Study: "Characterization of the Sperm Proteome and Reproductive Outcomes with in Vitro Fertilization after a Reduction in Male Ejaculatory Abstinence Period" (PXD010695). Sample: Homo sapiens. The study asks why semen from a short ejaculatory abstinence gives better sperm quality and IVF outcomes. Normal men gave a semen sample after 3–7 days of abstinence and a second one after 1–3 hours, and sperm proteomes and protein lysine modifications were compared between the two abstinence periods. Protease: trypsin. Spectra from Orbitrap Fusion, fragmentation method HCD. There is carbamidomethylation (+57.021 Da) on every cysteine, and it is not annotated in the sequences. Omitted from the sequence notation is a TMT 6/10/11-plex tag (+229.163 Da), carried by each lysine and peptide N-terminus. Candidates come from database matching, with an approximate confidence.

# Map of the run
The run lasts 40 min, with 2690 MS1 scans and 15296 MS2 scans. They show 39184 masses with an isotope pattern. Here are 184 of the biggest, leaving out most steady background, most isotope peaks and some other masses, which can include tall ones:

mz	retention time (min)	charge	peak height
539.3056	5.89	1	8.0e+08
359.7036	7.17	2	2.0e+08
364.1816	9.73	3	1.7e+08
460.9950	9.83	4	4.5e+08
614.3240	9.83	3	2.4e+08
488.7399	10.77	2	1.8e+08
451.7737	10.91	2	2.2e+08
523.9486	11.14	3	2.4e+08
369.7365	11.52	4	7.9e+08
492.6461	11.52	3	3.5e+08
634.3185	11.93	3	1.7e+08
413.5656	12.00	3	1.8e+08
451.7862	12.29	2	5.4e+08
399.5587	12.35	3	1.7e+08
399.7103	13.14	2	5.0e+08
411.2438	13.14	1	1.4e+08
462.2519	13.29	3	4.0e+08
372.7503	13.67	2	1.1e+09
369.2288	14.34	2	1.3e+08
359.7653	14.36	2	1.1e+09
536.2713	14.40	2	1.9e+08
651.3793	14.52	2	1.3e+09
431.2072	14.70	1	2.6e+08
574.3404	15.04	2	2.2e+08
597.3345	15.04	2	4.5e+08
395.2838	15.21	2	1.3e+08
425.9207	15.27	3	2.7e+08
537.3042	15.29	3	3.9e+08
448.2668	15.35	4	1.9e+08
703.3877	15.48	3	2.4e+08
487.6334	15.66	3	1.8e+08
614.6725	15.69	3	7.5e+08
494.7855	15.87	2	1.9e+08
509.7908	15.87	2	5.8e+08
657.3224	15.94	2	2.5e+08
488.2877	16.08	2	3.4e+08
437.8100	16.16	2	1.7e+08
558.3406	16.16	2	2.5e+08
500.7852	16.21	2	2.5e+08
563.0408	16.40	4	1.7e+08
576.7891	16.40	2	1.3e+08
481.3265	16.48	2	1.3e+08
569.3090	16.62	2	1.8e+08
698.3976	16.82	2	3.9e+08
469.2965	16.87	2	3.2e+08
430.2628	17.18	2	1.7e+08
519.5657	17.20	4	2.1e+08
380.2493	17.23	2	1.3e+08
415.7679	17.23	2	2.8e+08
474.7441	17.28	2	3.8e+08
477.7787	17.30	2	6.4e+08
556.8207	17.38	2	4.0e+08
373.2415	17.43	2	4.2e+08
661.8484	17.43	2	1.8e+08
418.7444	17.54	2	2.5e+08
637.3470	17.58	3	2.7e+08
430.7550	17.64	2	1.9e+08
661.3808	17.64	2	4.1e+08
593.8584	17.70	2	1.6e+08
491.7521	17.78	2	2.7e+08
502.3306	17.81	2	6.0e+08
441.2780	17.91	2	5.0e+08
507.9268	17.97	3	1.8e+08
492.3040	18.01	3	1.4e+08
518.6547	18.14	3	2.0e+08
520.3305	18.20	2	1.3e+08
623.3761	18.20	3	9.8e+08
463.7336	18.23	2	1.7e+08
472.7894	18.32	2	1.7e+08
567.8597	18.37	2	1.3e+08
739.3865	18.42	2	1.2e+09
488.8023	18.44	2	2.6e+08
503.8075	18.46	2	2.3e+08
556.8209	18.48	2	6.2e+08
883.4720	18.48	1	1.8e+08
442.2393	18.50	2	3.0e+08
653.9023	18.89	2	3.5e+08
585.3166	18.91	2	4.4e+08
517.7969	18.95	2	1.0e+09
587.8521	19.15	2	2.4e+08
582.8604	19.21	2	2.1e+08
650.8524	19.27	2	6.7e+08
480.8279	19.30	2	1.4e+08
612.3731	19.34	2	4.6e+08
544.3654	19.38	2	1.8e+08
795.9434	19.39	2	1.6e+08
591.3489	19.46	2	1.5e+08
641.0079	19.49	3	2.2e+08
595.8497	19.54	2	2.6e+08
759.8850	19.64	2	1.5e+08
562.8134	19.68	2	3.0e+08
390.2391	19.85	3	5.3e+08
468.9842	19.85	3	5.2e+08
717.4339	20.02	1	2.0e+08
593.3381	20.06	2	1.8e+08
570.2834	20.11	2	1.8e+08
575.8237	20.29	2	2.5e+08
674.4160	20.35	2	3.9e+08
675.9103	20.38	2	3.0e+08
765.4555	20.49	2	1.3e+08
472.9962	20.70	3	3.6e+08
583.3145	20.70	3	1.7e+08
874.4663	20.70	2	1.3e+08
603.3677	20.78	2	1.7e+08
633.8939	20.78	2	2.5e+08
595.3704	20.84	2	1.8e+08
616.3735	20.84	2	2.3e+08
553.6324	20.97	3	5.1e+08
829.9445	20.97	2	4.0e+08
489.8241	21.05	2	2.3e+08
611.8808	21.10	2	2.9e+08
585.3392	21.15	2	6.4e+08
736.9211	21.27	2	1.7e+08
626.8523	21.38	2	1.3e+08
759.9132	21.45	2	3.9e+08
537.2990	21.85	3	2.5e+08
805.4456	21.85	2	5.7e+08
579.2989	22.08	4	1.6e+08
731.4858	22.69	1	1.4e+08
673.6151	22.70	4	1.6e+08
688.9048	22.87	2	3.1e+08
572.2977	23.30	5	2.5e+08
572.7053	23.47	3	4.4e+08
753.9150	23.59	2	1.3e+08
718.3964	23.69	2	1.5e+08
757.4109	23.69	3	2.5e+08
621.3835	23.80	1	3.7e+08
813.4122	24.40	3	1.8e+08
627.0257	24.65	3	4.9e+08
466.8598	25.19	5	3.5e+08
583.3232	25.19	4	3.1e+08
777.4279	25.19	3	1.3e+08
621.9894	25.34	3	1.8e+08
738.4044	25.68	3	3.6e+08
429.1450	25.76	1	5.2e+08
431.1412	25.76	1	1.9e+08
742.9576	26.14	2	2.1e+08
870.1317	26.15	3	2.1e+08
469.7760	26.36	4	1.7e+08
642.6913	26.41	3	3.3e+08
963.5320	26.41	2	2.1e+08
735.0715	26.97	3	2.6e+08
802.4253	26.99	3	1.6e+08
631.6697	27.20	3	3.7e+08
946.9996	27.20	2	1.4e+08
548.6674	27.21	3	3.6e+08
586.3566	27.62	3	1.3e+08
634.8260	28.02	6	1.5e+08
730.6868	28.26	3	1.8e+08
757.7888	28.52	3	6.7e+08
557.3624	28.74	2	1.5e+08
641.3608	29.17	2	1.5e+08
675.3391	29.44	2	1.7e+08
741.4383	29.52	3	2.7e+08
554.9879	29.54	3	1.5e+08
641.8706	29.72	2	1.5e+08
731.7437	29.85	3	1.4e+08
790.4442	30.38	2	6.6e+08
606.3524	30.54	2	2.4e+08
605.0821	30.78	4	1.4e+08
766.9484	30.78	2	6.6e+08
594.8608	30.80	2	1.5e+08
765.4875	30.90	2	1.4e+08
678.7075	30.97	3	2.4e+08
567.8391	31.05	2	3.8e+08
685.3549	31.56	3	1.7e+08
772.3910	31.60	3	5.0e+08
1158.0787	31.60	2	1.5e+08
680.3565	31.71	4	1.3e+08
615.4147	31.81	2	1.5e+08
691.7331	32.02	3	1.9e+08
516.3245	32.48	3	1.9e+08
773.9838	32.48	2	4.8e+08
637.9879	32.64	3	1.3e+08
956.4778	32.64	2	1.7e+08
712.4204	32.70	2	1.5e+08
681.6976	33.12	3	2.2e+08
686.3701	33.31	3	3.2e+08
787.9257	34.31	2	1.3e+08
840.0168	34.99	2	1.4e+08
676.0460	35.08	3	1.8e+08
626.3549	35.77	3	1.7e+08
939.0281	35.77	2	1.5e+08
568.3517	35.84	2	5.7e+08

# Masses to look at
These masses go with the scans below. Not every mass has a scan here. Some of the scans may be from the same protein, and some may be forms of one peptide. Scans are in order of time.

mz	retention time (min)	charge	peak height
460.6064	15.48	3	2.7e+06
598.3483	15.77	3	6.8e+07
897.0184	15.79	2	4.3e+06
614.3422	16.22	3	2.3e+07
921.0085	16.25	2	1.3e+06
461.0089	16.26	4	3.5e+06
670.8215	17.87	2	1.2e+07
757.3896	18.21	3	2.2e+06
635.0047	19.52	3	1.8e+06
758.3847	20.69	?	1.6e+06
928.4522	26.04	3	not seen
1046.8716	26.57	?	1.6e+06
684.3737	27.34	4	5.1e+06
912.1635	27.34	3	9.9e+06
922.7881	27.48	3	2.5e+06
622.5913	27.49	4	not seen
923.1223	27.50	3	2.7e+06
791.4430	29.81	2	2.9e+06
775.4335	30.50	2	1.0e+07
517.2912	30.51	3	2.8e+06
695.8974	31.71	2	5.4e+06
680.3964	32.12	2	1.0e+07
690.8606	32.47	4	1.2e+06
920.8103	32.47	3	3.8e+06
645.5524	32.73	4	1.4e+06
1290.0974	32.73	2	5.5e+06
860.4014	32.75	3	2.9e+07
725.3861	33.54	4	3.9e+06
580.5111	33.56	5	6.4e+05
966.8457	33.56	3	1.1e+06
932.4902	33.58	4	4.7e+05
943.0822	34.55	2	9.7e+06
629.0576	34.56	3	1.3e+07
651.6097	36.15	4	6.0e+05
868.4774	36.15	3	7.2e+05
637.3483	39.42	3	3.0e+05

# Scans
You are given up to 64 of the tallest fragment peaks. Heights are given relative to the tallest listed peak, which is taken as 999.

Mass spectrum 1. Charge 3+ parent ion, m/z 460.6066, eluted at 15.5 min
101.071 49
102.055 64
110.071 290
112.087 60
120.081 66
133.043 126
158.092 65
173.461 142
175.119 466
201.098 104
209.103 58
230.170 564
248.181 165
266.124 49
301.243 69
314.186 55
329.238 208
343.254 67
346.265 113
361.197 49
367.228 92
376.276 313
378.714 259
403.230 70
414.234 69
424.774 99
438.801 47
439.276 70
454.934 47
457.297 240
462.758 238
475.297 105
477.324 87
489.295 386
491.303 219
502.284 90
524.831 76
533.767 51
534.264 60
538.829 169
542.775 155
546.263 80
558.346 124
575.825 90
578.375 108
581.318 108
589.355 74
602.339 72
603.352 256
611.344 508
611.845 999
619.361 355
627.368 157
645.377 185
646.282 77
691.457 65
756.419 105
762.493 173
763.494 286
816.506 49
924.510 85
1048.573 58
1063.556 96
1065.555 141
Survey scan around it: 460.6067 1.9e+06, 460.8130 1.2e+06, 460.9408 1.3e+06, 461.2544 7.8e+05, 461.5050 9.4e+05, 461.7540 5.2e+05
Candidates:
  FKNEVER 80%
  FKNELDR 15%
The evidence is split between these peptides.
Protein: Phosphatidylinositol-3,5-bisphosphate 3-phosphatase MTMR3 (MTMR3, Q13615), if the peptide is right
Marked peaks (best match): 102.055 is Imm-E | 112.087 is Imm-R-NH3 | 120.081 is Imm-F | 158.092 is y1-NH3 | 175.119 is y1 | 230.170 is tag ion | 403.230 is y3 | 424.774 is b3^2 | 454.934 is precursor-NH3^3 | 489.295 is b4^2 | 538.829 is b5^2 | 603.352 is b6^2
Probable second peptide in the scan: VQTSLCPAHQDK (4+), giving 376.276 is y1 | 457.297 is b2 | 491.303 is y2 | 558.346 is b3 | 619.361 is y3 | 645.377 is b4 | 756.419 is y4 | 924.510 is y6

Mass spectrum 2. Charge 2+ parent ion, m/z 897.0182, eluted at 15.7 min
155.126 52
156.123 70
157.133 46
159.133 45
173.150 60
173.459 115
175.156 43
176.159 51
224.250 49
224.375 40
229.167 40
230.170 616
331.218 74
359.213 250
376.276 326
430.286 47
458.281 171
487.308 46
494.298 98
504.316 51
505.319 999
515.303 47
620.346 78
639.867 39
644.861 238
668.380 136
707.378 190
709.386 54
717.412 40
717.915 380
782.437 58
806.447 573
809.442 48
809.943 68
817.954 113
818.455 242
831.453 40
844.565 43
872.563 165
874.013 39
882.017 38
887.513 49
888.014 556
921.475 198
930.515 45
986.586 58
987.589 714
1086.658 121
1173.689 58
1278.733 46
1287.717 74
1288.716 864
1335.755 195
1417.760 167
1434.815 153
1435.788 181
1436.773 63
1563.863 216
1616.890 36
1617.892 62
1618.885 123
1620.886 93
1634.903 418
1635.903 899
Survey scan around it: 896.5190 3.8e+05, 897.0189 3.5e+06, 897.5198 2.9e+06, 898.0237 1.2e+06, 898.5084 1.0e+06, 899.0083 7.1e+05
Candidates:
  EVGKDVSDEK 99%
Protein: Citrate synthase, mitochondrial (CS, O75390)
Marked peaks: 230.170 is tag ion | 331.218 is a1 | 359.213 is b1 | 376.276 is y1 | 430.286 is a2 | 458.281 is b2 | 487.308 is a3 | 494.298 is b5^2 | 505.319 is y2 | 515.303 is b3 | 620.346 is y3 | 639.867 is y7^2 | 644.861 is b8^2 | 668.380 is y8^2 | 707.378 is y4 | 709.386 is b9^2 | 717.915 is y9^2 | 806.447 is y5 | 844.565 is a4 | 872.563 is b4 | 888.014 is precursor-H2O^2 | 921.475 is y6 | 987.589 is b5 | 1086.658 is b6 | 1173.689 is b7 | 1278.733 is y7 | 1288.716 is b8 | 1335.755 is y8 | 1417.760 is b9 | 1434.815 is y9

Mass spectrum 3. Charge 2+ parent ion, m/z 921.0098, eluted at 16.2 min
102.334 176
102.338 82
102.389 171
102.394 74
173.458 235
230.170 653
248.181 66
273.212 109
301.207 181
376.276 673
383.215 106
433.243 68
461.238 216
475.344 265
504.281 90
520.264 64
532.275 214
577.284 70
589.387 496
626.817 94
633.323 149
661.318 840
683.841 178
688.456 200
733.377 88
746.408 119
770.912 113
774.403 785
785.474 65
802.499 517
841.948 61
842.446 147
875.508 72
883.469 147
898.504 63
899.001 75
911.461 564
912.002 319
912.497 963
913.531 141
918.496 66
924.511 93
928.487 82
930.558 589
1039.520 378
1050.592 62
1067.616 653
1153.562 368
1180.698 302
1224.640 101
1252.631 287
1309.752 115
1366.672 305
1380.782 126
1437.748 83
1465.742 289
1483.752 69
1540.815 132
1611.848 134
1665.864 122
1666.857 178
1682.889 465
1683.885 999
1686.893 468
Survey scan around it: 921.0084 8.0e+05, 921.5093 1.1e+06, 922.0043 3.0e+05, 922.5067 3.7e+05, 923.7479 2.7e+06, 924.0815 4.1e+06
Candidates:
  ACAELHQNVNVK 99%
Protein: Vacuolar protein sorting-associated protein 35 (VPS35, Q96QK1)
Marked peaks: 230.170 is tag ion | 273.212 is a1 | 301.207 is b1 | 376.276 is y1 | 433.243 is a2 | 461.238 is b2 | 475.344 is y2 | 504.281 is a3 | 520.264 is b7^2 | 532.275 is b3 | 577.284 is b8^2 | 589.387 is y3 | 626.817 is b9^2 | 633.323 is a4 | 661.318 is b4 | 683.841 is b10^2 | 688.456 is y4 | 733.377 is b11^2 | 746.408 is a5 | 770.912 is y11^2 | 774.403 is b5 | 785.474 is y5-NH3 | 802.499 is y5 | 883.469 is a6 | 911.461 is b6 | 912.002 is precursor-H2O^2 | 912.497 is precursor-NH3^2 | 913.531 is y6-NH3 | 930.558 is y6 | 1039.520 is b7 | 1050.592 is y7-NH3 | 1067.616 is y7 | 1153.562 is b8 | 1180.698 is y8 | 1224.640 is a9 | 1252.631 is b9 | 1309.752 is y9 | 1366.672 is b10 | 1380.782 is y10 | 1437.748 is a11 | 1465.742 is b11 | 1540.815 is y11

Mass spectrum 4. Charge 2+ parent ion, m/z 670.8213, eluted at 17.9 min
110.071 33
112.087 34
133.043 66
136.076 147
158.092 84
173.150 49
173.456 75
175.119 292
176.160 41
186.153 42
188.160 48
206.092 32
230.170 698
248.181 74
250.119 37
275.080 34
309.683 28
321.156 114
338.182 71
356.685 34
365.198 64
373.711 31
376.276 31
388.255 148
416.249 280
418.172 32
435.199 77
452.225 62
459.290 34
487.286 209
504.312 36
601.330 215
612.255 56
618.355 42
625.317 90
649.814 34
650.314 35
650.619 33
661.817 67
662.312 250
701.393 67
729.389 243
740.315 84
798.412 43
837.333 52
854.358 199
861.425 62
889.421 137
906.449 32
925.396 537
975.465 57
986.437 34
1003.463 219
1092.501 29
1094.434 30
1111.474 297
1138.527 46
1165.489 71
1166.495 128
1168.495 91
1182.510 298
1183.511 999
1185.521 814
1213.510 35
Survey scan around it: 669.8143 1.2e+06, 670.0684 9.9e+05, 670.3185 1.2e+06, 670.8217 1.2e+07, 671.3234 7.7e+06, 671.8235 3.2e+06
Candidates:
  WANQCNYR 99%
Protein: Cysteine-rich secretory protein 3 (CRISP3, P54108)
Marked peaks: 112.087 is Imm-R-NH3 | 133.043 is Imm-C(cam) | 136.076 is Imm-Y | 158.092 is y1-NH3 | 175.119 is y1 | 230.170 is tag ion | 275.080 is internal CN | 321.156 is y2-NH3 | 338.182 is y2 | 388.255 is a1 | 416.249 is b1 | 435.199 is y3-NH3 | 452.225 is y3 | 459.290 is a2 | 487.286 is b2 | 601.330 is b3 | 612.255 is y4 | 661.817 is precursor-H2O^2 | 662.312 is precursor-NH3^2 | 701.393 is a4 | 729.389 is b4 | 740.315 is y5 | 837.333 is y6-NH3 | 854.358 is y6 | 861.425 is a5 | 889.421 is b5 | 925.396 is y7 | 975.465 is a6 | 986.437 is b6-NH3 | 1003.463 is b6

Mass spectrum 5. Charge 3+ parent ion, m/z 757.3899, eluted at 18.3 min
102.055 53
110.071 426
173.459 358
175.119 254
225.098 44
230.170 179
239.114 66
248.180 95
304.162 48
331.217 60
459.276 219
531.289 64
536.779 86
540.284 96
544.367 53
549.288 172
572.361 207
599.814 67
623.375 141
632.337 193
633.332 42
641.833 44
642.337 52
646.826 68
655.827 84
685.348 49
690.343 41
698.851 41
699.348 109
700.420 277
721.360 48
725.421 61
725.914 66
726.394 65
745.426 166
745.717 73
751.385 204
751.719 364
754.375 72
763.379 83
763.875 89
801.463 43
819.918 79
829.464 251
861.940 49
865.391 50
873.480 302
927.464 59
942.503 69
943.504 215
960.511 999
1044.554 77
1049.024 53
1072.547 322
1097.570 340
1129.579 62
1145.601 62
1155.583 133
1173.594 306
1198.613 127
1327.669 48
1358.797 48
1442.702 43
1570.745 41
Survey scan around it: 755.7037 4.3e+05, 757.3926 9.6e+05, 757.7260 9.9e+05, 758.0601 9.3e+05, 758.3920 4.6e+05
Candidates:
  TQLQENETHSQLTNLER 99%
Protein: Intraflagellar transport protein 74 homolog (IFT74, Q96LB3)
Marked peaks: 102.055 is Imm-E | 110.071 is Imm-H | 175.119 is y1 | 225.098 is internal HS | 230.170 is tag ion | 239.114 is internal TH | 304.162 is y2 | 331.217 is b1 | 459.276 is b2 | 531.289 is y4 | 540.284 is y9-H2O^2 | 544.367 is a3 | 549.288 is y9^2 | 572.361 is b3 | 599.814 is y10^2 | 632.337 is y5 | 646.826 is b9-H2O^2 | 655.827 is b9^2 | 690.343 is b10-H2O^2 | 699.348 is b10^2 | 700.420 is b4 | 721.360 is y12^2 | 745.426 is y6 | 751.385 is precursor-H2O^3 | 751.719 is precursor-NH3^3 | 754.375 is b11-H2O^2 | 763.379 is b11^2 | 763.875 is b11^2 M+1 | 801.463 is a5 | 819.918 is b12^2 | 829.464 is b5 | 873.480 is y7 | 927.464 is b14^2 | 942.503 is y8-H2O | 943.504 is b6 | 960.511 is y8 | 1044.554 is a7 | 1072.547 is b7 | 1097.570 is y9 | 1145.601 is a8 | 1155.583 is b8-H2O | 1173.594 is b8 | 1198.613 is y10 | 1327.669 is y11 | 1570.745 is y13

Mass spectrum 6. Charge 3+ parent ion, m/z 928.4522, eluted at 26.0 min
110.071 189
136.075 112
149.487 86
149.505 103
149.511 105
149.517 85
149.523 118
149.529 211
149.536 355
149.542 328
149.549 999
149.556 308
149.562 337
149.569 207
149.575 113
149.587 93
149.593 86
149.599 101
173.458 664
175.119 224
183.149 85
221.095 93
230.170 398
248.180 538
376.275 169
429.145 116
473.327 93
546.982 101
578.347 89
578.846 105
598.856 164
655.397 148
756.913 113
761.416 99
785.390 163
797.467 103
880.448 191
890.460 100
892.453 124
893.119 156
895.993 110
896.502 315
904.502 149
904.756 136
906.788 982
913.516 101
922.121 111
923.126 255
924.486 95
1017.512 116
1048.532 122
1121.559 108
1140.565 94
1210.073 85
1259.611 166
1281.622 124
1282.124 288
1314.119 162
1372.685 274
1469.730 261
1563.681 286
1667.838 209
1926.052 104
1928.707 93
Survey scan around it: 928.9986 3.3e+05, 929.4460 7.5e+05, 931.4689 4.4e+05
Candidates: none found

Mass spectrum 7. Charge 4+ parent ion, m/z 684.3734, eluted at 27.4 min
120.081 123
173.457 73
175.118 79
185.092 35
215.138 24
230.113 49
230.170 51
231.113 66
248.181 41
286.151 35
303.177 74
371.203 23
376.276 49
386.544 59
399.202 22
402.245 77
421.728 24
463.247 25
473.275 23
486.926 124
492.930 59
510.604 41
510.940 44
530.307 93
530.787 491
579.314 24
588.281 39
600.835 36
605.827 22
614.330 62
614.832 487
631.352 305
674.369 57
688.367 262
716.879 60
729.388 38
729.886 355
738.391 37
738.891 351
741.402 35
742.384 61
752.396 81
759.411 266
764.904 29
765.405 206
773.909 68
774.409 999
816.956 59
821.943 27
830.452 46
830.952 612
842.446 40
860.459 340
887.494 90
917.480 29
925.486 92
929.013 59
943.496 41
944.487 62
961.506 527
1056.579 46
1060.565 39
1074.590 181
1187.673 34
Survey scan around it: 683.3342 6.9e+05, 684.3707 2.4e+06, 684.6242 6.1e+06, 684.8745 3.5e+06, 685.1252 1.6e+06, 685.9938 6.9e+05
Candidates:
  NEDKDPAFTALLTTQTQVQR 99%
Protein: Cysteine-rich secretory protein 3 (CRISP3, P54108)
Marked peaks: 120.081 is Imm-F | 175.118 is y1 | 215.138 is internal LT | 230.113 is internal TQ | 230.170 is tag ion | 286.151 is y2-NH3 | 303.177 is y2 | 371.203 is y6-H2O^2 | 402.245 is y3 | 421.728 is y7-H2O^2 | 473.275 is b4^2 | 530.307 is y4 | 530.787 is b5^2 | 579.314 is b6^2 | 588.281 is b3 | 605.827 is b7-H2O^2 | 614.330 is y5-NH3 | 614.832 is b7^2 | 631.352 is y5 | 688.367 is b8^2 | 729.886 is b9-H2O^2 | 738.891 is b9^2 | 741.402 is y6-H2O | 742.384 is y6-NH3 | 759.411 is y6 | 765.405 is b10-H2O^2 | 774.409 is b10^2 | 821.943 is b11-H2O^2 | 830.952 is b11^2 | 842.446 is y7-H2O | 860.459 is y7 | 887.494 is b12^2 | 929.013 is b13-H2O^2 | 943.496 is y8-H2O | 944.487 is y8-NH3 | 961.506 is y8 | 1056.579 is y9-H2O | 1060.565 is b5 | 1074.590 is y9 | 1187.673 is y10

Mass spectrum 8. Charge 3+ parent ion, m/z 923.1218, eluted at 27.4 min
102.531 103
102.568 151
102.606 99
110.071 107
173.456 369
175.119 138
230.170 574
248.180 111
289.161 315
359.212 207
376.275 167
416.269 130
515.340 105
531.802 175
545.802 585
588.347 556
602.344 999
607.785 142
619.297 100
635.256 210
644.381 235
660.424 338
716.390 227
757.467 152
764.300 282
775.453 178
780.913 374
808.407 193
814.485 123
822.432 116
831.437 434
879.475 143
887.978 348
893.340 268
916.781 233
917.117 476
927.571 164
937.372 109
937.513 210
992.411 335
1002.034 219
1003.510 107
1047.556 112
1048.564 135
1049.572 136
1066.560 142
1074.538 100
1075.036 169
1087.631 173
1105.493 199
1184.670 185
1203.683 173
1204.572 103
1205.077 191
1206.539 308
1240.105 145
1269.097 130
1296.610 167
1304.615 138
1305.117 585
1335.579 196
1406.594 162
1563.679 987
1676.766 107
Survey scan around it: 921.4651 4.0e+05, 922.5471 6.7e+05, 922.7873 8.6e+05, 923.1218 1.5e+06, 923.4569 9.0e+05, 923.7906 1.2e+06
Candidates:
  EMENKLPMETLVEECGENR as its M+1 isotope 99%
Protein: Coiled-coil domain-containing protein 81 (CCDC81, Q6ZN84)
Marked peaks: 175.119 is y1 | 230.170 is tag ion | 289.161 is y2 | 359.212 is b1 | 545.802 is b5^2 | 602.344 is b6^2 | 619.297 is b3 | 635.256 is y5 | 716.390 is b8^2 | 764.300 is y6 | 780.913 is b9^2 | 822.432 is b10-H2O^2 | 831.437 is b10^2 | 887.978 is b11^2 | 893.340 is y7 | 916.781 is precursor-H2O^3 | 917.117 is precursor-NH3^3 | 937.513 is b12^2 | 992.411 is y8 | 1002.034 is b13^2 | 1066.560 is b14^2 | 1074.538 is y16^2 | 1075.036 is y16^2 M+1 | 1105.493 is y9 | 1203.683 is b6 | 1204.572 is y18^2 | 1205.077 is y18^2 M+1 | 1206.539 is y10 | 1335.579 is y11 | 1563.679 is y13 | 1676.766 is y14

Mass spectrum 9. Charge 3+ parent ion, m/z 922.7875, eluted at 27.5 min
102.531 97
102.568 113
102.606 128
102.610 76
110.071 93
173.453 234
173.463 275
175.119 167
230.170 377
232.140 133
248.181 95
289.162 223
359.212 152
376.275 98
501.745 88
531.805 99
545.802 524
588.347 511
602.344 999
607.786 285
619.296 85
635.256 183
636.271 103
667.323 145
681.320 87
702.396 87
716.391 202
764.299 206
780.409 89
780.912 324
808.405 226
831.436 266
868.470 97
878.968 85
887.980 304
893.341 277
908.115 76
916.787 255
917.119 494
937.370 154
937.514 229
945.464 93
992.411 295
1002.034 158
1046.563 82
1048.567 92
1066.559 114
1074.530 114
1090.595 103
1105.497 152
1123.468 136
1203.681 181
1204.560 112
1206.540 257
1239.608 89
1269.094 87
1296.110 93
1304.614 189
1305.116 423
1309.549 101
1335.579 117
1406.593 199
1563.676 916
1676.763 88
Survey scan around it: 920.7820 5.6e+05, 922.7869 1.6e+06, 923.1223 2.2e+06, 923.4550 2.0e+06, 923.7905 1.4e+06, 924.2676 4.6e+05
Candidates:
  EMENKLPMETLVEECGENR 99%
Protein: Coiled-coil domain-containing protein 81 (CCDC81, Q6ZN84)
Marked peaks: 175.119 is y1 | 230.170 is tag ion | 289.162 is y2 | 359.212 is b1 | 545.802 is b5^2 | 602.344 is b6^2 | 619.296 is b3 | 635.256 is y5 | 716.391 is b8^2 | 764.299 is y6 | 780.912 is b9^2 | 831.436 is b10^2 | 878.968 is b11-H2O^2 | 887.980 is b11^2 | 893.341 is y7 | 916.787 is precursor-H2O^3 | 917.119 is precursor-NH3^3 | 937.514 is b12^2 | 992.411 is y8 | 1002.034 is b13^2 | 1066.559 is b14^2 | 1074.530 is y16^2 | 1090.595 is b5 | 1105.497 is y9 | 1203.681 is b6 | 1206.540 is y10 | 1239.608 is b17^2 | 1335.579 is y11 | 1563.676 is y13 | 1676.763 is y14

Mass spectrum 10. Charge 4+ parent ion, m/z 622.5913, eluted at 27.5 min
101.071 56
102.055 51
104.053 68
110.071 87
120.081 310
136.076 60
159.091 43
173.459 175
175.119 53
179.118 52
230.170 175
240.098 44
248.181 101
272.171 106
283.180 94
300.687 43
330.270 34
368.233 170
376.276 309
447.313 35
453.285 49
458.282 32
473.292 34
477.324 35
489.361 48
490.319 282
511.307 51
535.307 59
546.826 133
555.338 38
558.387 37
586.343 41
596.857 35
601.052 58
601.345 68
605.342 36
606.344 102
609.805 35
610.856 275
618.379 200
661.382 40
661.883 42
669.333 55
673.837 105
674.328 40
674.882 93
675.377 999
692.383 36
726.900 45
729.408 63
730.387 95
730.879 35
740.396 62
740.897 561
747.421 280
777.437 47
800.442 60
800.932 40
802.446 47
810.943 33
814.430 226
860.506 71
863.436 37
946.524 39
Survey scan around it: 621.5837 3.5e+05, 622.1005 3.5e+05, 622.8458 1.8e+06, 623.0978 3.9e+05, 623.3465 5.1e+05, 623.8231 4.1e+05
Candidates:
  KAESFAQEMFIEQNK 99%
Protein: Shootin-1 (SHTN1, A0MZ66)
Marked peaks: 101.071 is Imm-Q | 102.055 is Imm-E | 104.053 is Imm-M | 120.081 is Imm-F | 230.170 is tag ion | 376.276 is y1 | 473.292 is y2-NH3 | 490.319 is y2 | 511.307 is b5^2 | 546.826 is b6^2 | 601.345 is y3-NH3 | 610.856 is b7^2 | 618.379 is y3 | 675.377 is b8^2 | 729.408 is y4-H2O | 730.387 is y4-NH3 | 740.897 is b9^2 | 747.421 is y4 | 814.430 is b10^2 | 860.506 is y5

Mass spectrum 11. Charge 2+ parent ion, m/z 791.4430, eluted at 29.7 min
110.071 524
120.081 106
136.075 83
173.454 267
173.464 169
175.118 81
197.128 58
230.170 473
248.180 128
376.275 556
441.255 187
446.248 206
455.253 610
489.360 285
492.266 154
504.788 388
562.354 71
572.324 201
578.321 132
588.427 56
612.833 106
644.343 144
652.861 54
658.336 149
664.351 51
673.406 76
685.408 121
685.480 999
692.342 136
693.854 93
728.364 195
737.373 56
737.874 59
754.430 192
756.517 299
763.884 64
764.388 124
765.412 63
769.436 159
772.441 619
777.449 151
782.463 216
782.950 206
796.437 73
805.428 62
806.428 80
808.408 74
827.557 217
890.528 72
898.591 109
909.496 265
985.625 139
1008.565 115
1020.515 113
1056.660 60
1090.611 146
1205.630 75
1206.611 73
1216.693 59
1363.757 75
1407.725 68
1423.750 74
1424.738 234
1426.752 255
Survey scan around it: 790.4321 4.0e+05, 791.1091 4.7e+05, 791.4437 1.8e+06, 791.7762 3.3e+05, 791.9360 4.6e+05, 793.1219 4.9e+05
Candidates:
  FDAEISQWK 90%
Protein: RANBP2-like and GRIP domain-containing protein 1 (RGPD1, P0DJD0) (or a close relative)
Marked peaks: 120.081 is Imm-F | 230.170 is tag ion | 376.275 is y1 | 492.266 is b2 | 562.354 is y2 | 664.351 is a4 | 692.342 is b4 | 777.449 is y4 | 805.428 is b5 | 890.528 is y5 | 1020.515 is b7 | 1090.611 is y7 | 1205.630 is y8 | 1206.611 is b8

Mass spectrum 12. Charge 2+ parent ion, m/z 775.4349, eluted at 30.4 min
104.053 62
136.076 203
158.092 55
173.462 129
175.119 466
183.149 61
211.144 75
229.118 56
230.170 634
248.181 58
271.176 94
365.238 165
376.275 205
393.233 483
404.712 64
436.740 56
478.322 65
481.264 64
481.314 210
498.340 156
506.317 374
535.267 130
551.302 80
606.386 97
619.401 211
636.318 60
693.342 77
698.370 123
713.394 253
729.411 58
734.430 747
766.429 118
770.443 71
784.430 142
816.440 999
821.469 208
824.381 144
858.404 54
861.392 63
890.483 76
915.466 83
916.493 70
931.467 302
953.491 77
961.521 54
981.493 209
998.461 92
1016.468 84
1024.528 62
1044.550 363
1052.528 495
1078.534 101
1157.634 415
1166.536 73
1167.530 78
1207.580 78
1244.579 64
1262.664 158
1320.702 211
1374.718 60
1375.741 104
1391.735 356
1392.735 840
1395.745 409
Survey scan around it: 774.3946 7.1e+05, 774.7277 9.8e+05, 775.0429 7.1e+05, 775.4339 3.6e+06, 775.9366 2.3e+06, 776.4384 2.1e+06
Candidates:
  YLLDSCAPLLR 99%
Protein: Stalled ribosome sensor GCN1 (GCN1, Q92616)
Marked peaks: 136.076 is Imm-Y | 158.092 is y1-NH3 | 175.119 is y1 | 183.149 is internal PL-CO | 211.144 is internal PL | 229.118 is internal LD | 230.170 is tag ion | 271.176 is y2-NH3 | 365.238 is a1 | 393.233 is b1 | 478.322 is a2 | 481.314 is y4-NH3 | 498.340 is y4 | 506.317 is b2 | 619.401 is b3 | 729.411 is y6 | 734.430 is b4 | 766.429 is precursor-H2O^2 | 816.440 is y7 | 931.467 is y8 | 953.491 is a6 | 981.493 is b6 | 1024.528 is a7 | 1044.550 is y9 | 1052.528 is b7 | 1157.634 is y10 | 1262.664 is b9 | 1375.741 is b10

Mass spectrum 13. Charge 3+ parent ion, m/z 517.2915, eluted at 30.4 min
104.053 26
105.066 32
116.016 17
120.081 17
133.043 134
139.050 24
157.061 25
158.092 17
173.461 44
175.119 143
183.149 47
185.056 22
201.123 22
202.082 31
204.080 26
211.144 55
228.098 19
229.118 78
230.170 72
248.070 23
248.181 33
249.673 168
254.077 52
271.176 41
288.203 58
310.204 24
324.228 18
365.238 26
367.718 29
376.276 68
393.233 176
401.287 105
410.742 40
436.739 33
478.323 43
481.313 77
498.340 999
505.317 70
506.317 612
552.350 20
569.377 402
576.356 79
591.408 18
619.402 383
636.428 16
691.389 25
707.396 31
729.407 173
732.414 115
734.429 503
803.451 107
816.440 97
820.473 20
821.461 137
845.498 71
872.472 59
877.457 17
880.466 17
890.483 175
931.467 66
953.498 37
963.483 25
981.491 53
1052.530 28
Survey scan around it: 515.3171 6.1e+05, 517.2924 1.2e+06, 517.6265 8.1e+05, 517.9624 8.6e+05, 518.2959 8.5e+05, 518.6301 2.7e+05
The same neutral mass as scan 12, at another charge and at about the same time. Shared peaks include scan 12's b4, b6, b7, y1, y4, y6, y7 and y8.
Candidates:
  YLLDSCAPLLR 99%
Protein: Stalled ribosome sensor GCN1 (GCN1, Q92616)
Marked peaks: 133.043 is Imm-C(cam) | 158.092 is y1-NH3 | 175.119 is y1 | 183.149 is internal PL-CO | 201.123 is internal LD-CO | 211.144 is internal PL | 229.118 is internal LD | 230.170 is tag ion | 248.070 is internal SC | 249.673 is y4^2 | 271.176 is y2-NH3 | 288.203 is y2 | 324.228 is internal PLL | 365.238 is a1 | 393.233 is b1 | 401.287 is y3 | 478.323 is a2 | 481.313 is y4-NH3 | 498.340 is y4 | 506.317 is b2 | 552.350 is y5-NH3 | 569.377 is y5 | 591.408 is a3 | 619.402 is b3 | 729.407 is y6 | 734.429 is b4 | 803.451 is b5-H2O | 816.440 is y7 | 821.461 is b5 | 931.467 is y8 | 953.498 is a6 | 963.483 is b6-H2O | 981.491 is b6 | 1052.530 is b7

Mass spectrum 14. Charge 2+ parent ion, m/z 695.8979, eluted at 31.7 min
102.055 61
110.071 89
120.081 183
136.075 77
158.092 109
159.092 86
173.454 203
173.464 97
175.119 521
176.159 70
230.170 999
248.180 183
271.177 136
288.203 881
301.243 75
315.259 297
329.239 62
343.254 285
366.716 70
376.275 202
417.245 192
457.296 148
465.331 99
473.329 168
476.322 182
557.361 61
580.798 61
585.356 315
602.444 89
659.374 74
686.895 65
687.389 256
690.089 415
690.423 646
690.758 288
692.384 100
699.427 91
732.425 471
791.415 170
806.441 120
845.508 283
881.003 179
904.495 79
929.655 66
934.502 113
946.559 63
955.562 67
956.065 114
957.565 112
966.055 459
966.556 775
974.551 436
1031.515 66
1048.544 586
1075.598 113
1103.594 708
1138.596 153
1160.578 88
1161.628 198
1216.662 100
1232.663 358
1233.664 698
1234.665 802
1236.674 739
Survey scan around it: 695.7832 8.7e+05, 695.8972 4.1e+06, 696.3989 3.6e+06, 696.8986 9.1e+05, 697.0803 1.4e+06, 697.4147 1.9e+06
Candidates:
  INQFIEEIR 99%
Protein: Intraflagellar transport protein 74 homolog (IFT74, Q96LB3)
Marked peaks: 102.055 is Imm-E | 120.081 is Imm-F | 158.092 is y1-NH3 | 175.119 is y1 | 230.170 is tag ion | 271.177 is y2-NH3 | 288.203 is y2 | 315.259 is a1 | 343.254 is b1 | 417.245 is y3 | 457.296 is b2 | 557.361 is a3 | 585.356 is b3 | 659.374 is y5 | 686.895 is precursor-H2O^2 | 687.389 is precursor-NH3^2 | 732.425 is b4 | 806.441 is y6 | 845.508 is b5 | 934.502 is y7 | 946.559 is a6 | 974.551 is b6 | 1031.515 is y8-NH3 | 1048.544 is y8 | 1075.598 is a7 | 1103.594 is b7

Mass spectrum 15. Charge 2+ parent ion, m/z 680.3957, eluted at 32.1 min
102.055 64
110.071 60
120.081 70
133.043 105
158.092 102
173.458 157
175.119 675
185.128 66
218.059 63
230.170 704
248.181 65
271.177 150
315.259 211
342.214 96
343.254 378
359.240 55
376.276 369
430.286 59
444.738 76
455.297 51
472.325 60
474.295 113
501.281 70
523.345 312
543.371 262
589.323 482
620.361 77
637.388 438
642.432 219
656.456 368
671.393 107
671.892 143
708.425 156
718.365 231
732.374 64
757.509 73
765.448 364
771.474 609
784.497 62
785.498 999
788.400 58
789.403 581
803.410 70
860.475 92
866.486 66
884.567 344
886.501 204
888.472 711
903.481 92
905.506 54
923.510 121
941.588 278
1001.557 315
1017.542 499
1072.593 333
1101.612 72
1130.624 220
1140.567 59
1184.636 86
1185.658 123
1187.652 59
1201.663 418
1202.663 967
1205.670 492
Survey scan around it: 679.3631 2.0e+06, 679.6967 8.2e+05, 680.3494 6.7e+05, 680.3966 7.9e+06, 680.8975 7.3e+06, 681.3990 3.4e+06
Candidates:
  LMDEAVLALR 99%
Protein: Stalled ribosome sensor GCN1 (GCN1, Q92616)
Marked peaks: 102.055 is Imm-E | 158.092 is y1-NH3 | 175.119 is y1 | 185.128 is internal LA | 230.170 is tag ion | 271.177 is y2-NH3 | 315.259 is a1 | 342.214 is y3-NH3 | 343.254 is b1 | 359.240 is y3 | 455.297 is y4-NH3 | 472.325 is y4 | 474.295 is b2 | 589.323 is b3 | 642.432 is y6 | 671.393 is precursor-H2O^2 | 671.892 is precursor-H2O^2 M+1 | 718.365 is b4 | 771.474 is y7 | 789.403 is b5 | 860.475 is a6 | 886.501 is y8 | 888.472 is b6 | 1001.557 is b7 | 1017.542 is y9 | 1072.593 is b8

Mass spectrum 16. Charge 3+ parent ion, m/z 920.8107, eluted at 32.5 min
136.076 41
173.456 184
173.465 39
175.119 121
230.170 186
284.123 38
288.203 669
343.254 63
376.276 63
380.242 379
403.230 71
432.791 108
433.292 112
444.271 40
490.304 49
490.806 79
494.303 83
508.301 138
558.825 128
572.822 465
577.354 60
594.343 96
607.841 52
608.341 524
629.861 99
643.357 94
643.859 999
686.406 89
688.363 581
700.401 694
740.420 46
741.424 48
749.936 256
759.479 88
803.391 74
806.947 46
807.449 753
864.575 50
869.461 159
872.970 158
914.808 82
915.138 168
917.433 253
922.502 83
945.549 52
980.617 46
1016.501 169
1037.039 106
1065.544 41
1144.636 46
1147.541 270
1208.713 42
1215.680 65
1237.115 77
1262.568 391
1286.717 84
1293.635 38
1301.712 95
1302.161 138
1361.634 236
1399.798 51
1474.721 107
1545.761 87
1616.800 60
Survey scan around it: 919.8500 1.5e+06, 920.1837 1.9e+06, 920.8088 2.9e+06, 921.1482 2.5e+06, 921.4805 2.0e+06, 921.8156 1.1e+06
Candidates:
  GKDQQEAALVDMVNDGVEDLR 99%
Protein: Glutathione S-transferase P (GSTP1, P09211)
Marked peaks: 175.119 is y1 | 230.170 is tag ion | 288.203 is y2 | 380.242 is b3^2 | 403.230 is y3 | 444.271 is b4^2 | 508.301 is b5^2 | 572.822 is b6^2 | 608.341 is b7^2 | 643.859 is b8^2 | 688.363 is y6 | 700.401 is b9^2 | 741.424 is b10-NH3^2 | 749.936 is b10^2 | 759.479 is b3 | 803.391 is y7 | 807.449 is b11^2 | 872.970 is b12^2 | 914.808 is precursor-H2O^3 | 915.138 is precursor-NH3^3 | 917.433 is y8 | 922.502 is b13^2 | 1016.501 is y9 | 1037.039 is b15^2 | 1065.544 is b16^2 | 1144.636 is b6 | 1147.541 is y10 | 1215.680 is b7 | 1237.115 is b19^2 | 1262.568 is y11 | 1286.717 is b8 | 1361.634 is y12 | 1399.798 is b9 | 1474.721 is y13 | 1545.761 is y14 | 1616.800 is y15

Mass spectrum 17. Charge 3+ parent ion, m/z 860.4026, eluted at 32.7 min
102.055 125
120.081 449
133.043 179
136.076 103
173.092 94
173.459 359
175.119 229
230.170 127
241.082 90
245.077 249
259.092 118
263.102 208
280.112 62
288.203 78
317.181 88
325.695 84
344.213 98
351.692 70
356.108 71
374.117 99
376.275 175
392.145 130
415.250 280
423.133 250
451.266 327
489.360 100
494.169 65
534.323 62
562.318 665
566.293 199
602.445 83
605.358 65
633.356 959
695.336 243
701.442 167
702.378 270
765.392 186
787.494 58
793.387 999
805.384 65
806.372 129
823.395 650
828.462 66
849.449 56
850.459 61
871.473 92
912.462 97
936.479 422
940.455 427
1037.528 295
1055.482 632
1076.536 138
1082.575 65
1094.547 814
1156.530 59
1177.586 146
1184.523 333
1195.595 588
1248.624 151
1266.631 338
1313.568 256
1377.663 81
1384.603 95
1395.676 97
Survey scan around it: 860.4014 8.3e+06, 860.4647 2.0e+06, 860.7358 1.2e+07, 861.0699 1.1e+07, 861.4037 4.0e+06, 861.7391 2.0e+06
Candidates:
  NAFACFDEEATGTIQEDYLR 99%
Protein: Myosin regulatory light chain 12A (MYL12A, P19105) (or a close relative)
Marked peaks: 102.055 is Imm-E | 120.081 is Imm-F | 133.043 is Imm-C(cam) | 136.076 is Imm-Y | 173.092 is internal AT | 175.119 is y1 | 230.170 is tag ion | 241.082 is internal EE-H2O | 245.077 is internal DE | 259.092 is internal EE | 263.102 is internal FD | 288.203 is y2 | 344.213 is b1 | 356.108 is internal DEE-H2O | 374.117 is internal DEE | 392.145 is internal FDE | 415.250 is b2 | 423.133 is internal CFD | 451.266 is y3 | 494.169 is internal ACFD | 534.323 is a3 | 562.318 is b3 | 566.293 is y4 | 605.358 is a4 | 633.356 is b4 | 695.336 is y5 | 765.392 is a5 | 793.387 is b5 | 805.384 is y6-H2O | 806.372 is y6-NH3 | 823.395 is y6 | 912.462 is a6 | 936.479 is y7 | 940.455 is b6 | 1037.528 is y8 | 1055.482 is b7 | 1076.536 is y9-H2O | 1094.547 is y9 | 1156.530 is a8 | 1177.586 is y10-H2O | 1184.523 is b8 | 1195.595 is y10 | 1248.624 is y11-H2O | 1266.631 is y11 | 1313.568 is b9 | 1377.663 is y12-H2O | 1384.603 is b10 | 1395.676 is y12

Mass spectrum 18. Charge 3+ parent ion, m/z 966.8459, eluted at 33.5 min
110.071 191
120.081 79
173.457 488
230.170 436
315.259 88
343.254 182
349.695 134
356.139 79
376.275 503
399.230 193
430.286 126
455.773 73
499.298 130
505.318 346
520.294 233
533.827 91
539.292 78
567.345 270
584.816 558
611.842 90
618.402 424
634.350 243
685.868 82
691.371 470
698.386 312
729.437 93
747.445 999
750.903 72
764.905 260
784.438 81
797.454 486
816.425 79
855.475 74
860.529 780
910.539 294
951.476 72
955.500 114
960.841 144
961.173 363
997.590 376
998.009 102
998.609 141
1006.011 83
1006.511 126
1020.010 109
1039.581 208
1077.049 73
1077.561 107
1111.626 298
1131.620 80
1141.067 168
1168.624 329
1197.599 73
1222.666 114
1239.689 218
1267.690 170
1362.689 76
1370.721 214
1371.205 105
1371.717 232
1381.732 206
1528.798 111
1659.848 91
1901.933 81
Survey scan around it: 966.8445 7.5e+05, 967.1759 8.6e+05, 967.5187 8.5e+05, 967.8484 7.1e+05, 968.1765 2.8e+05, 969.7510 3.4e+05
Candidates:
  ISHMVIEEVNFMQNHLEIEK 99%
Protein: Shootin-1 (SHTN1, A0MZ66)
Marked peaks: 110.071 is Imm-H | 120.081 is Imm-F | 230.170 is tag ion | 315.259 is a1 | 343.254 is b1 | 349.695 is b4^2 | 356.139 is internal SHM | 376.275 is y1 | 399.230 is b5^2 | 430.286 is b2 | 455.773 is b6^2 | 499.298 is y6^2 | 505.318 is y2 | 520.294 is b7^2 | 567.345 is b3 | 584.816 is b8^2 | 618.402 is y3 | 634.350 is b9^2 | 685.868 is y9^2 | 691.371 is b10^2 | 698.386 is b4 | 729.437 is y4-H2O | 747.445 is y4 | 764.905 is b11^2 | 797.454 is b5 | 816.425 is y11^2 | 860.529 is y5 | 910.539 is b6 | 951.476 is b14^2 | 960.841 is precursor-H2O^3 | 961.173 is precursor-NH3^3 | 997.590 is y6 | 1020.010 is b15^2 | 1039.581 is b7 | 1111.626 is y7 | 1141.067 is b17^2 | 1168.624 is b8 | 1222.666 is y8-NH3 | 1239.689 is y8 | 1267.690 is b9 | 1370.721 is y9 | 1371.717 is y9 M+1 | 1381.732 is b10 | 1528.798 is b11 | 1659.848 is b12 | 1901.933 is b14

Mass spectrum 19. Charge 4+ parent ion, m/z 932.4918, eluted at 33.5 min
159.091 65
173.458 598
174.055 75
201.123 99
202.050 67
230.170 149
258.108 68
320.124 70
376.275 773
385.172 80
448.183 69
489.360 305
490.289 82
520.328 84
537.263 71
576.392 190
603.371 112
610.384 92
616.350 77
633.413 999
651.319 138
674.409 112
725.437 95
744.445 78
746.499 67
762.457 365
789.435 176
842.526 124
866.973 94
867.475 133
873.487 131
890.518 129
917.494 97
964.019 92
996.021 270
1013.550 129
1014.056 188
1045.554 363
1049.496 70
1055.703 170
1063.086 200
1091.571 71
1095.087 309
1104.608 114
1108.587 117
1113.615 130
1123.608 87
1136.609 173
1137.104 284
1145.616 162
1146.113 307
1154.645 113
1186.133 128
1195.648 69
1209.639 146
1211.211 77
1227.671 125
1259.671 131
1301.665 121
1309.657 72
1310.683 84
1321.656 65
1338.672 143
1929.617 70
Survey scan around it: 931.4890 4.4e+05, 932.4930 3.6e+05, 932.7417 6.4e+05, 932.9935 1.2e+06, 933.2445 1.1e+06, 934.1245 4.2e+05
Candidates:
  M[Oxidation]LLADQGQSWKEEVVTVETW[Dioxidation]QEGSLK 90%
Protein: Glutathione S-transferase P (GSTP1, P09211)
Marked peaks: 159.091 is Imm-W | 201.123 is internal VT | 230.170 is tag ion | 258.108 is internal QE | 320.124 is internal TW[Dioxidation] | 376.275 is y1 | 448.183 is internal TW[Dioxidation]Q | 489.360 is y2 | 490.289 is b2 | 576.392 is y3 | 603.371 is b3 | 616.350 is internal KEE | 633.413 is y4 | 674.409 is b4 | 725.437 is b5-CH4SO | 744.445 is y5-H2O | 762.457 is y5 | 789.435 is b5 | 866.973 is b11^2 | 867.475 is b11^2 M+1 | 873.487 is y6-NH3 | 890.518 is y6 | 917.494 is b6 | 996.021 is b13^2 | 1045.554 is b14^2 | 1091.571 is y7-NH3 | 1095.087 is b15^2 | 1108.587 is y7 | 1136.609 is b16-H2O^2 | 1137.104 is b16-NH3^2 | 1145.616 is b16^2 | 1146.113 is b16^2 M+1 | 1186.133 is b17-H2O^2 | 1209.639 is y8 | 1259.671 is b18^2 | 1301.665 is b19-NH3^2 | 1321.656 is y9-NH3 | 1338.672 is y9

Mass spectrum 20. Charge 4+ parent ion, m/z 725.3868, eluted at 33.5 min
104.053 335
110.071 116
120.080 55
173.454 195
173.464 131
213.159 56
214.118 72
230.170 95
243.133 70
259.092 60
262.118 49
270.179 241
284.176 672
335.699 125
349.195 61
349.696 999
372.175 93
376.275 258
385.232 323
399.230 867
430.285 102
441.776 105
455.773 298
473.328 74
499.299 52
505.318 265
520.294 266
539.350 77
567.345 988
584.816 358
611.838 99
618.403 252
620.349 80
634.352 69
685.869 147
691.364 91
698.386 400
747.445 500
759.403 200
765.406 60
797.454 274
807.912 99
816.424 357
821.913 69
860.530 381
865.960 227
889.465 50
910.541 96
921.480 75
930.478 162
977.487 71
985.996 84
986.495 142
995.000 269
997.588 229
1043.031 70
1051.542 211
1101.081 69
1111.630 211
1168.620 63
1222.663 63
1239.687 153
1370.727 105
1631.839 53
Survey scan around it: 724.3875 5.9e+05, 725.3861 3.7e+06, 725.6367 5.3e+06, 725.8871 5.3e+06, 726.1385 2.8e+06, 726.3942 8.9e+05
Same neutral mass as scan 18, in a different charge state and at about the same time. Recurring here: scan 18's y5, y6, y6^2, y7, y8, y9, y9^2 and y11^2.
Candidates:
  ISHMVIEEVNFMQNHLEIEK 99%
Protein: Shootin-1 (SHTN1, A0MZ66)
Marked peaks: 104.053 is Imm-M | 110.071 is Imm-H | 120.080 is Imm-F | 213.159 is internal VI | 214.118 is internal VN | 230.170 is tag ion | 243.133 is internal IE | 259.092 is internal EE | 262.118 is internal NF | 284.176 is b3^2 | 349.696 is b4^2 | 372.175 is internal IEE | 376.275 is y1 | 399.230 is b5^2 | 430.285 is b2 | 455.773 is b6^2 | 499.299 is y6^2 | 505.318 is y2 | 520.294 is b7^2 | 539.350 is a3 | 567.345 is b3 | 584.816 is b8^2 | 611.838 is y8-NH3^2 | 618.403 is y3 | 620.349 is y8^2 | 634.352 is b9^2 | 685.869 is y9^2 | 691.364 is b10^2 | 698.386 is b4 | 747.445 is y4 | 759.403 is y10^2 | 797.454 is b5 | 807.912 is y11-NH3^2 | 816.424 is y11^2 | 821.913 is b12-NH3^2 | 860.530 is y5 | 865.960 is y12^2 | 910.541 is b6 | 921.480 is y13-H2O^2 | 930.478 is y13^2 | 985.996 is y14-H2O^2 | 986.495 is y14-NH3^2 | 995.000 is y14^2 | 997.588 is y6 | 1043.031 is y15-NH3^2 | 1051.542 is y15^2 | 1101.081 is y16^2 | 1111.630 is y7 | 1168.620 is b8 | 1222.663 is y8-NH3 | 1239.687 is y8 | 1370.727 is y9 | 1631.839 is y11

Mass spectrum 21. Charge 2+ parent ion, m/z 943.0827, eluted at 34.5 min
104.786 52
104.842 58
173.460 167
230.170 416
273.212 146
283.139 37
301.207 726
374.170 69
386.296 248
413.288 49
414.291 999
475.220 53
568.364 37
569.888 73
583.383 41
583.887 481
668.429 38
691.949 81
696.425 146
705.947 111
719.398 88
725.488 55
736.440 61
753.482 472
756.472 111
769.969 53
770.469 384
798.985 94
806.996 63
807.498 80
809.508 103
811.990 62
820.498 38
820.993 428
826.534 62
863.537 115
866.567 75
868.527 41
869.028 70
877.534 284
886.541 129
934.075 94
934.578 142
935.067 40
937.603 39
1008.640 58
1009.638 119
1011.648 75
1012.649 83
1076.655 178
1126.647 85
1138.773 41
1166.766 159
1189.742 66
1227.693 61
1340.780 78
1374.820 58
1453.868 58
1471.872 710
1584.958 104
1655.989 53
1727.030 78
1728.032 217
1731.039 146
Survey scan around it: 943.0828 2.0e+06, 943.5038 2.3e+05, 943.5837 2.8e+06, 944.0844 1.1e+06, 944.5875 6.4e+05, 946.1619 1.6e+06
Candidates:
  ALPGQLKPFETLL 99%
Protein: Glutathione S-transferase P (GSTP1, P09211)
Marked peaks: 230.170 is tag ion | 273.212 is a1 | 283.139 is internal PGQ | 301.207 is b1 | 374.170 is internal PFE | 386.296 is a2 | 414.291 is b2 | 475.220 is internal PFET | 568.364 is b4 | 583.887 is b7^2 | 668.429 is a5 | 696.425 is b5 | 705.947 is b9^2 | 719.398 is y6 | 736.440 is y11^2 | 753.482 is internal PGQLK | 770.469 is b10^2 | 809.508 is b6 | 811.990 is b11-H2O^2 | 820.993 is b11^2 | 868.527 is b12-H2O^2 | 869.028 is b12-NH3^2 | 877.534 is b12^2 | 934.075 is precursor-H2O^2 | 934.578 is precursor-H2O^2 M+1 | 1076.655 is y7 | 1138.773 is a7 | 1166.766 is b7 | 1189.742 is y8 | 1374.820 is y10 | 1453.868 is y11-H2O | 1471.872 is y11 | 1584.958 is y12

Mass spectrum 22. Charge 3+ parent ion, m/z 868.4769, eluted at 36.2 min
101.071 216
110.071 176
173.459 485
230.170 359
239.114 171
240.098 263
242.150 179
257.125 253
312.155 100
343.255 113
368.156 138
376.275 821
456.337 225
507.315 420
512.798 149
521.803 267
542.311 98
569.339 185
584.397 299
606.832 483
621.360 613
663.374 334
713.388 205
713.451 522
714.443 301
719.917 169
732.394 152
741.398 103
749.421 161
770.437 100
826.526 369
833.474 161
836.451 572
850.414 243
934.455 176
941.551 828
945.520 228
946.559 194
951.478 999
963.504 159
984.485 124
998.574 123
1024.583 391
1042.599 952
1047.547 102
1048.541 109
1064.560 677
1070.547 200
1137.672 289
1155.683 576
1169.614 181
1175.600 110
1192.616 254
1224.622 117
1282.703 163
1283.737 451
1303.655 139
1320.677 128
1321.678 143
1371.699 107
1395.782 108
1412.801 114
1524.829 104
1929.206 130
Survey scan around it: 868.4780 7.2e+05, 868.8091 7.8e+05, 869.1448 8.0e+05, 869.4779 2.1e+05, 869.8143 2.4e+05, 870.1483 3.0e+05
Candidates:
  LLQELDTLQQQLDSQNMK 99%
Protein: Intraflagellar transport protein 74 homolog (IFT74, Q96LB3)
Marked peaks: 101.071 is Imm-Q | 230.170 is tag ion | 242.150 is internal LQ | 257.125 is internal QQ | 343.255 is b1 | 376.275 is y1 | 456.337 is b2 | 507.315 is y2 | 584.397 is b3 | 621.360 is y3 | 732.394 is y4-NH3 | 749.421 is y4 | 826.526 is b5 | 836.451 is y5 | 934.455 is y6-NH3 | 941.551 is b6 | 951.478 is y6 | 1024.583 is b7-H2O | 1042.599 is b7 | 1064.560 is y7 | 1137.672 is b8-H2O | 1155.683 is b8 | 1175.600 is y8-NH3 | 1192.616 is y8 | 1283.737 is b9 | 1303.655 is y9-NH3 | 1320.677 is y9 | 1321.678 is y9 M+1

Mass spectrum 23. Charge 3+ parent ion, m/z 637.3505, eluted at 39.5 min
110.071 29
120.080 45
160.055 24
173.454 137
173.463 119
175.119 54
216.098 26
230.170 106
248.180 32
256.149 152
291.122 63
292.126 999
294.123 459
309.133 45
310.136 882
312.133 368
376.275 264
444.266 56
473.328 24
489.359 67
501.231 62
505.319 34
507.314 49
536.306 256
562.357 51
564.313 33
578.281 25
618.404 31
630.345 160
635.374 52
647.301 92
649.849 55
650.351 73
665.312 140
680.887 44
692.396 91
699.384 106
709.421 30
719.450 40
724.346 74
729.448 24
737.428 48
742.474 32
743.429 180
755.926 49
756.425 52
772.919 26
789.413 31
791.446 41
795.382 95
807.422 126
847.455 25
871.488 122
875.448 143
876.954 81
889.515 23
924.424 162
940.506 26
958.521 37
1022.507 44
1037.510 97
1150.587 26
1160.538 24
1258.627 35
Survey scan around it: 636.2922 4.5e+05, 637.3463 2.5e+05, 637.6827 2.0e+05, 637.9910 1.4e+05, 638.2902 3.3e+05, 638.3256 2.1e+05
Candidates: no peptide assigned
Several fragments fit a peptide of similar m/z: CSTSPLLEACEFLR (3+), giving 175.119 is y1 | 564.313 is y4 | 578.281 is b3 | 665.312 is b4 | 724.346 is y5 | 795.382 is y6 | 875.448 is b6 | 924.424 is y7 | 1037.510 is y8 | 1150.587 is y9

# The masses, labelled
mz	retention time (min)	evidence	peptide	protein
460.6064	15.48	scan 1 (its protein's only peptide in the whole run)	FKNEVER (uncertain)	MTMR3, if the peptide is right (rests on one peptide)
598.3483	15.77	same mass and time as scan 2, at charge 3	EVGKDVSDEK	CS
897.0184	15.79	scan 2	EVGKDVSDEK	CS
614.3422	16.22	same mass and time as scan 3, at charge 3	ACAELHQNVNVK	VPS35
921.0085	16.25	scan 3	ACAELHQNVNVK	VPS35
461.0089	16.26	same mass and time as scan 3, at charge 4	ACAELHQNVNVK	VPS35
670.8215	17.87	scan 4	WANQCNYR	CRISP3
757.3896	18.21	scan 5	TQLQENETHSQLTNLER	IFT74
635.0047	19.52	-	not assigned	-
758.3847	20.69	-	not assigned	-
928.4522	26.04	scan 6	not assigned	-
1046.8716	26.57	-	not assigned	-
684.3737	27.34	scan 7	NEDKDPAFTALLTTQTQVQR	CRISP3
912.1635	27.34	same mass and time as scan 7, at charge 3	NEDKDPAFTALLTTQTQVQR	CRISP3
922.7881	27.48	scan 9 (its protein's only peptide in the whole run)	EMENKLPMETLVEECGENR	CCDC81 (rests on one peptide)
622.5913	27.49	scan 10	KAESFAQEMFIEQNK	SHTN1
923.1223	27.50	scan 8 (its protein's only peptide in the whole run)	EMENKLPMETLVEECGENR as its M+1 isotope	CCDC81 (rests on one peptide)
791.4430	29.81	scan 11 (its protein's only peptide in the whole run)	FDAEISQWK	RGPD1 (or a close relative) (rests on one peptide)
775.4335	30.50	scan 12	YLLDSCAPLLR	GCN1
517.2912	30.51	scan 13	YLLDSCAPLLR	GCN1
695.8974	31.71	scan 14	INQFIEEIR	IFT74
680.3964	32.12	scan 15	LMDEAVLALR	GCN1
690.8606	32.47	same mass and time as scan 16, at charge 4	GKDQQEAALVDMVNDGVEDLR	GSTP1
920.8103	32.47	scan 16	GKDQQEAALVDMVNDGVEDLR	GSTP1
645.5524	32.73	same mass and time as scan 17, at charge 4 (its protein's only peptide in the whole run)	NAFACFDEEATGTIQEDYLR	MYL12A (or a close relative) (rests on one peptide)
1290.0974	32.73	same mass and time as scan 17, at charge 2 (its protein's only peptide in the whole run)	NAFACFDEEATGTIQEDYLR	MYL12A (or a close relative) (rests on one peptide)
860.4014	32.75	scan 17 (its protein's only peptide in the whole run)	NAFACFDEEATGTIQEDYLR	MYL12A (or a close relative) (rests on one peptide)
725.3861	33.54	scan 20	ISHMVIEEVNFMQNHLEIEK	SHTN1
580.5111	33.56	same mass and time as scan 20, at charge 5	ISHMVIEEVNFMQNHLEIEK	SHTN1
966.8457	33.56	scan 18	ISHMVIEEVNFMQNHLEIEK	SHTN1
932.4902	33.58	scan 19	M[Oxidation]LLADQGQSWKEEVVTVETW[Dioxidation]QEGSLK	GSTP1
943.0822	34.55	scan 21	ALPGQLKPFETLL	GSTP1
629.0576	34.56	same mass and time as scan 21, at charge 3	ALPGQLKPFETLL	GSTP1
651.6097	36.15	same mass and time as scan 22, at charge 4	LLQELDTLQQQLDSQNMK	IFT74
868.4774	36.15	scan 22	LLQELDTLQQQLDSQNMK	IFT74
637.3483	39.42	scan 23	not assigned	-

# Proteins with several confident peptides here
- Scans 4 and 7: 2 peptides of Cysteine-rich secretory protein 3 (CRISP3, P54108). These scans cover residues 21-40 and 76-83 of its 245 residues.
- Scans 5, 14 and 22: 3 peptides of Intraflagellar transport protein 74 homolog (IFT74, Q96LB3). These scans cover residues 240-257, 333-341 and 531-547 of its 600 residues.
- Scans 10, 18 and 20: 2 peptides of Shootin-1 (SHTN1, A0MZ66). These scans cover residues 58-77 and 230-244 of its 631 residues.
- Scans 12, 13 and 15: 2 peptides of Stalled ribosome sensor GCN1 (GCN1, Q92616). These scans cover residues 241-251 and 314-323 of its 2671 residues.
- Scans 16, 19 and 21: 3 peptides of Glutathione S-transferase P (GSTP1, P09211). These scans cover residues 20-45, 81-101 and 122-134 of its 210 residues.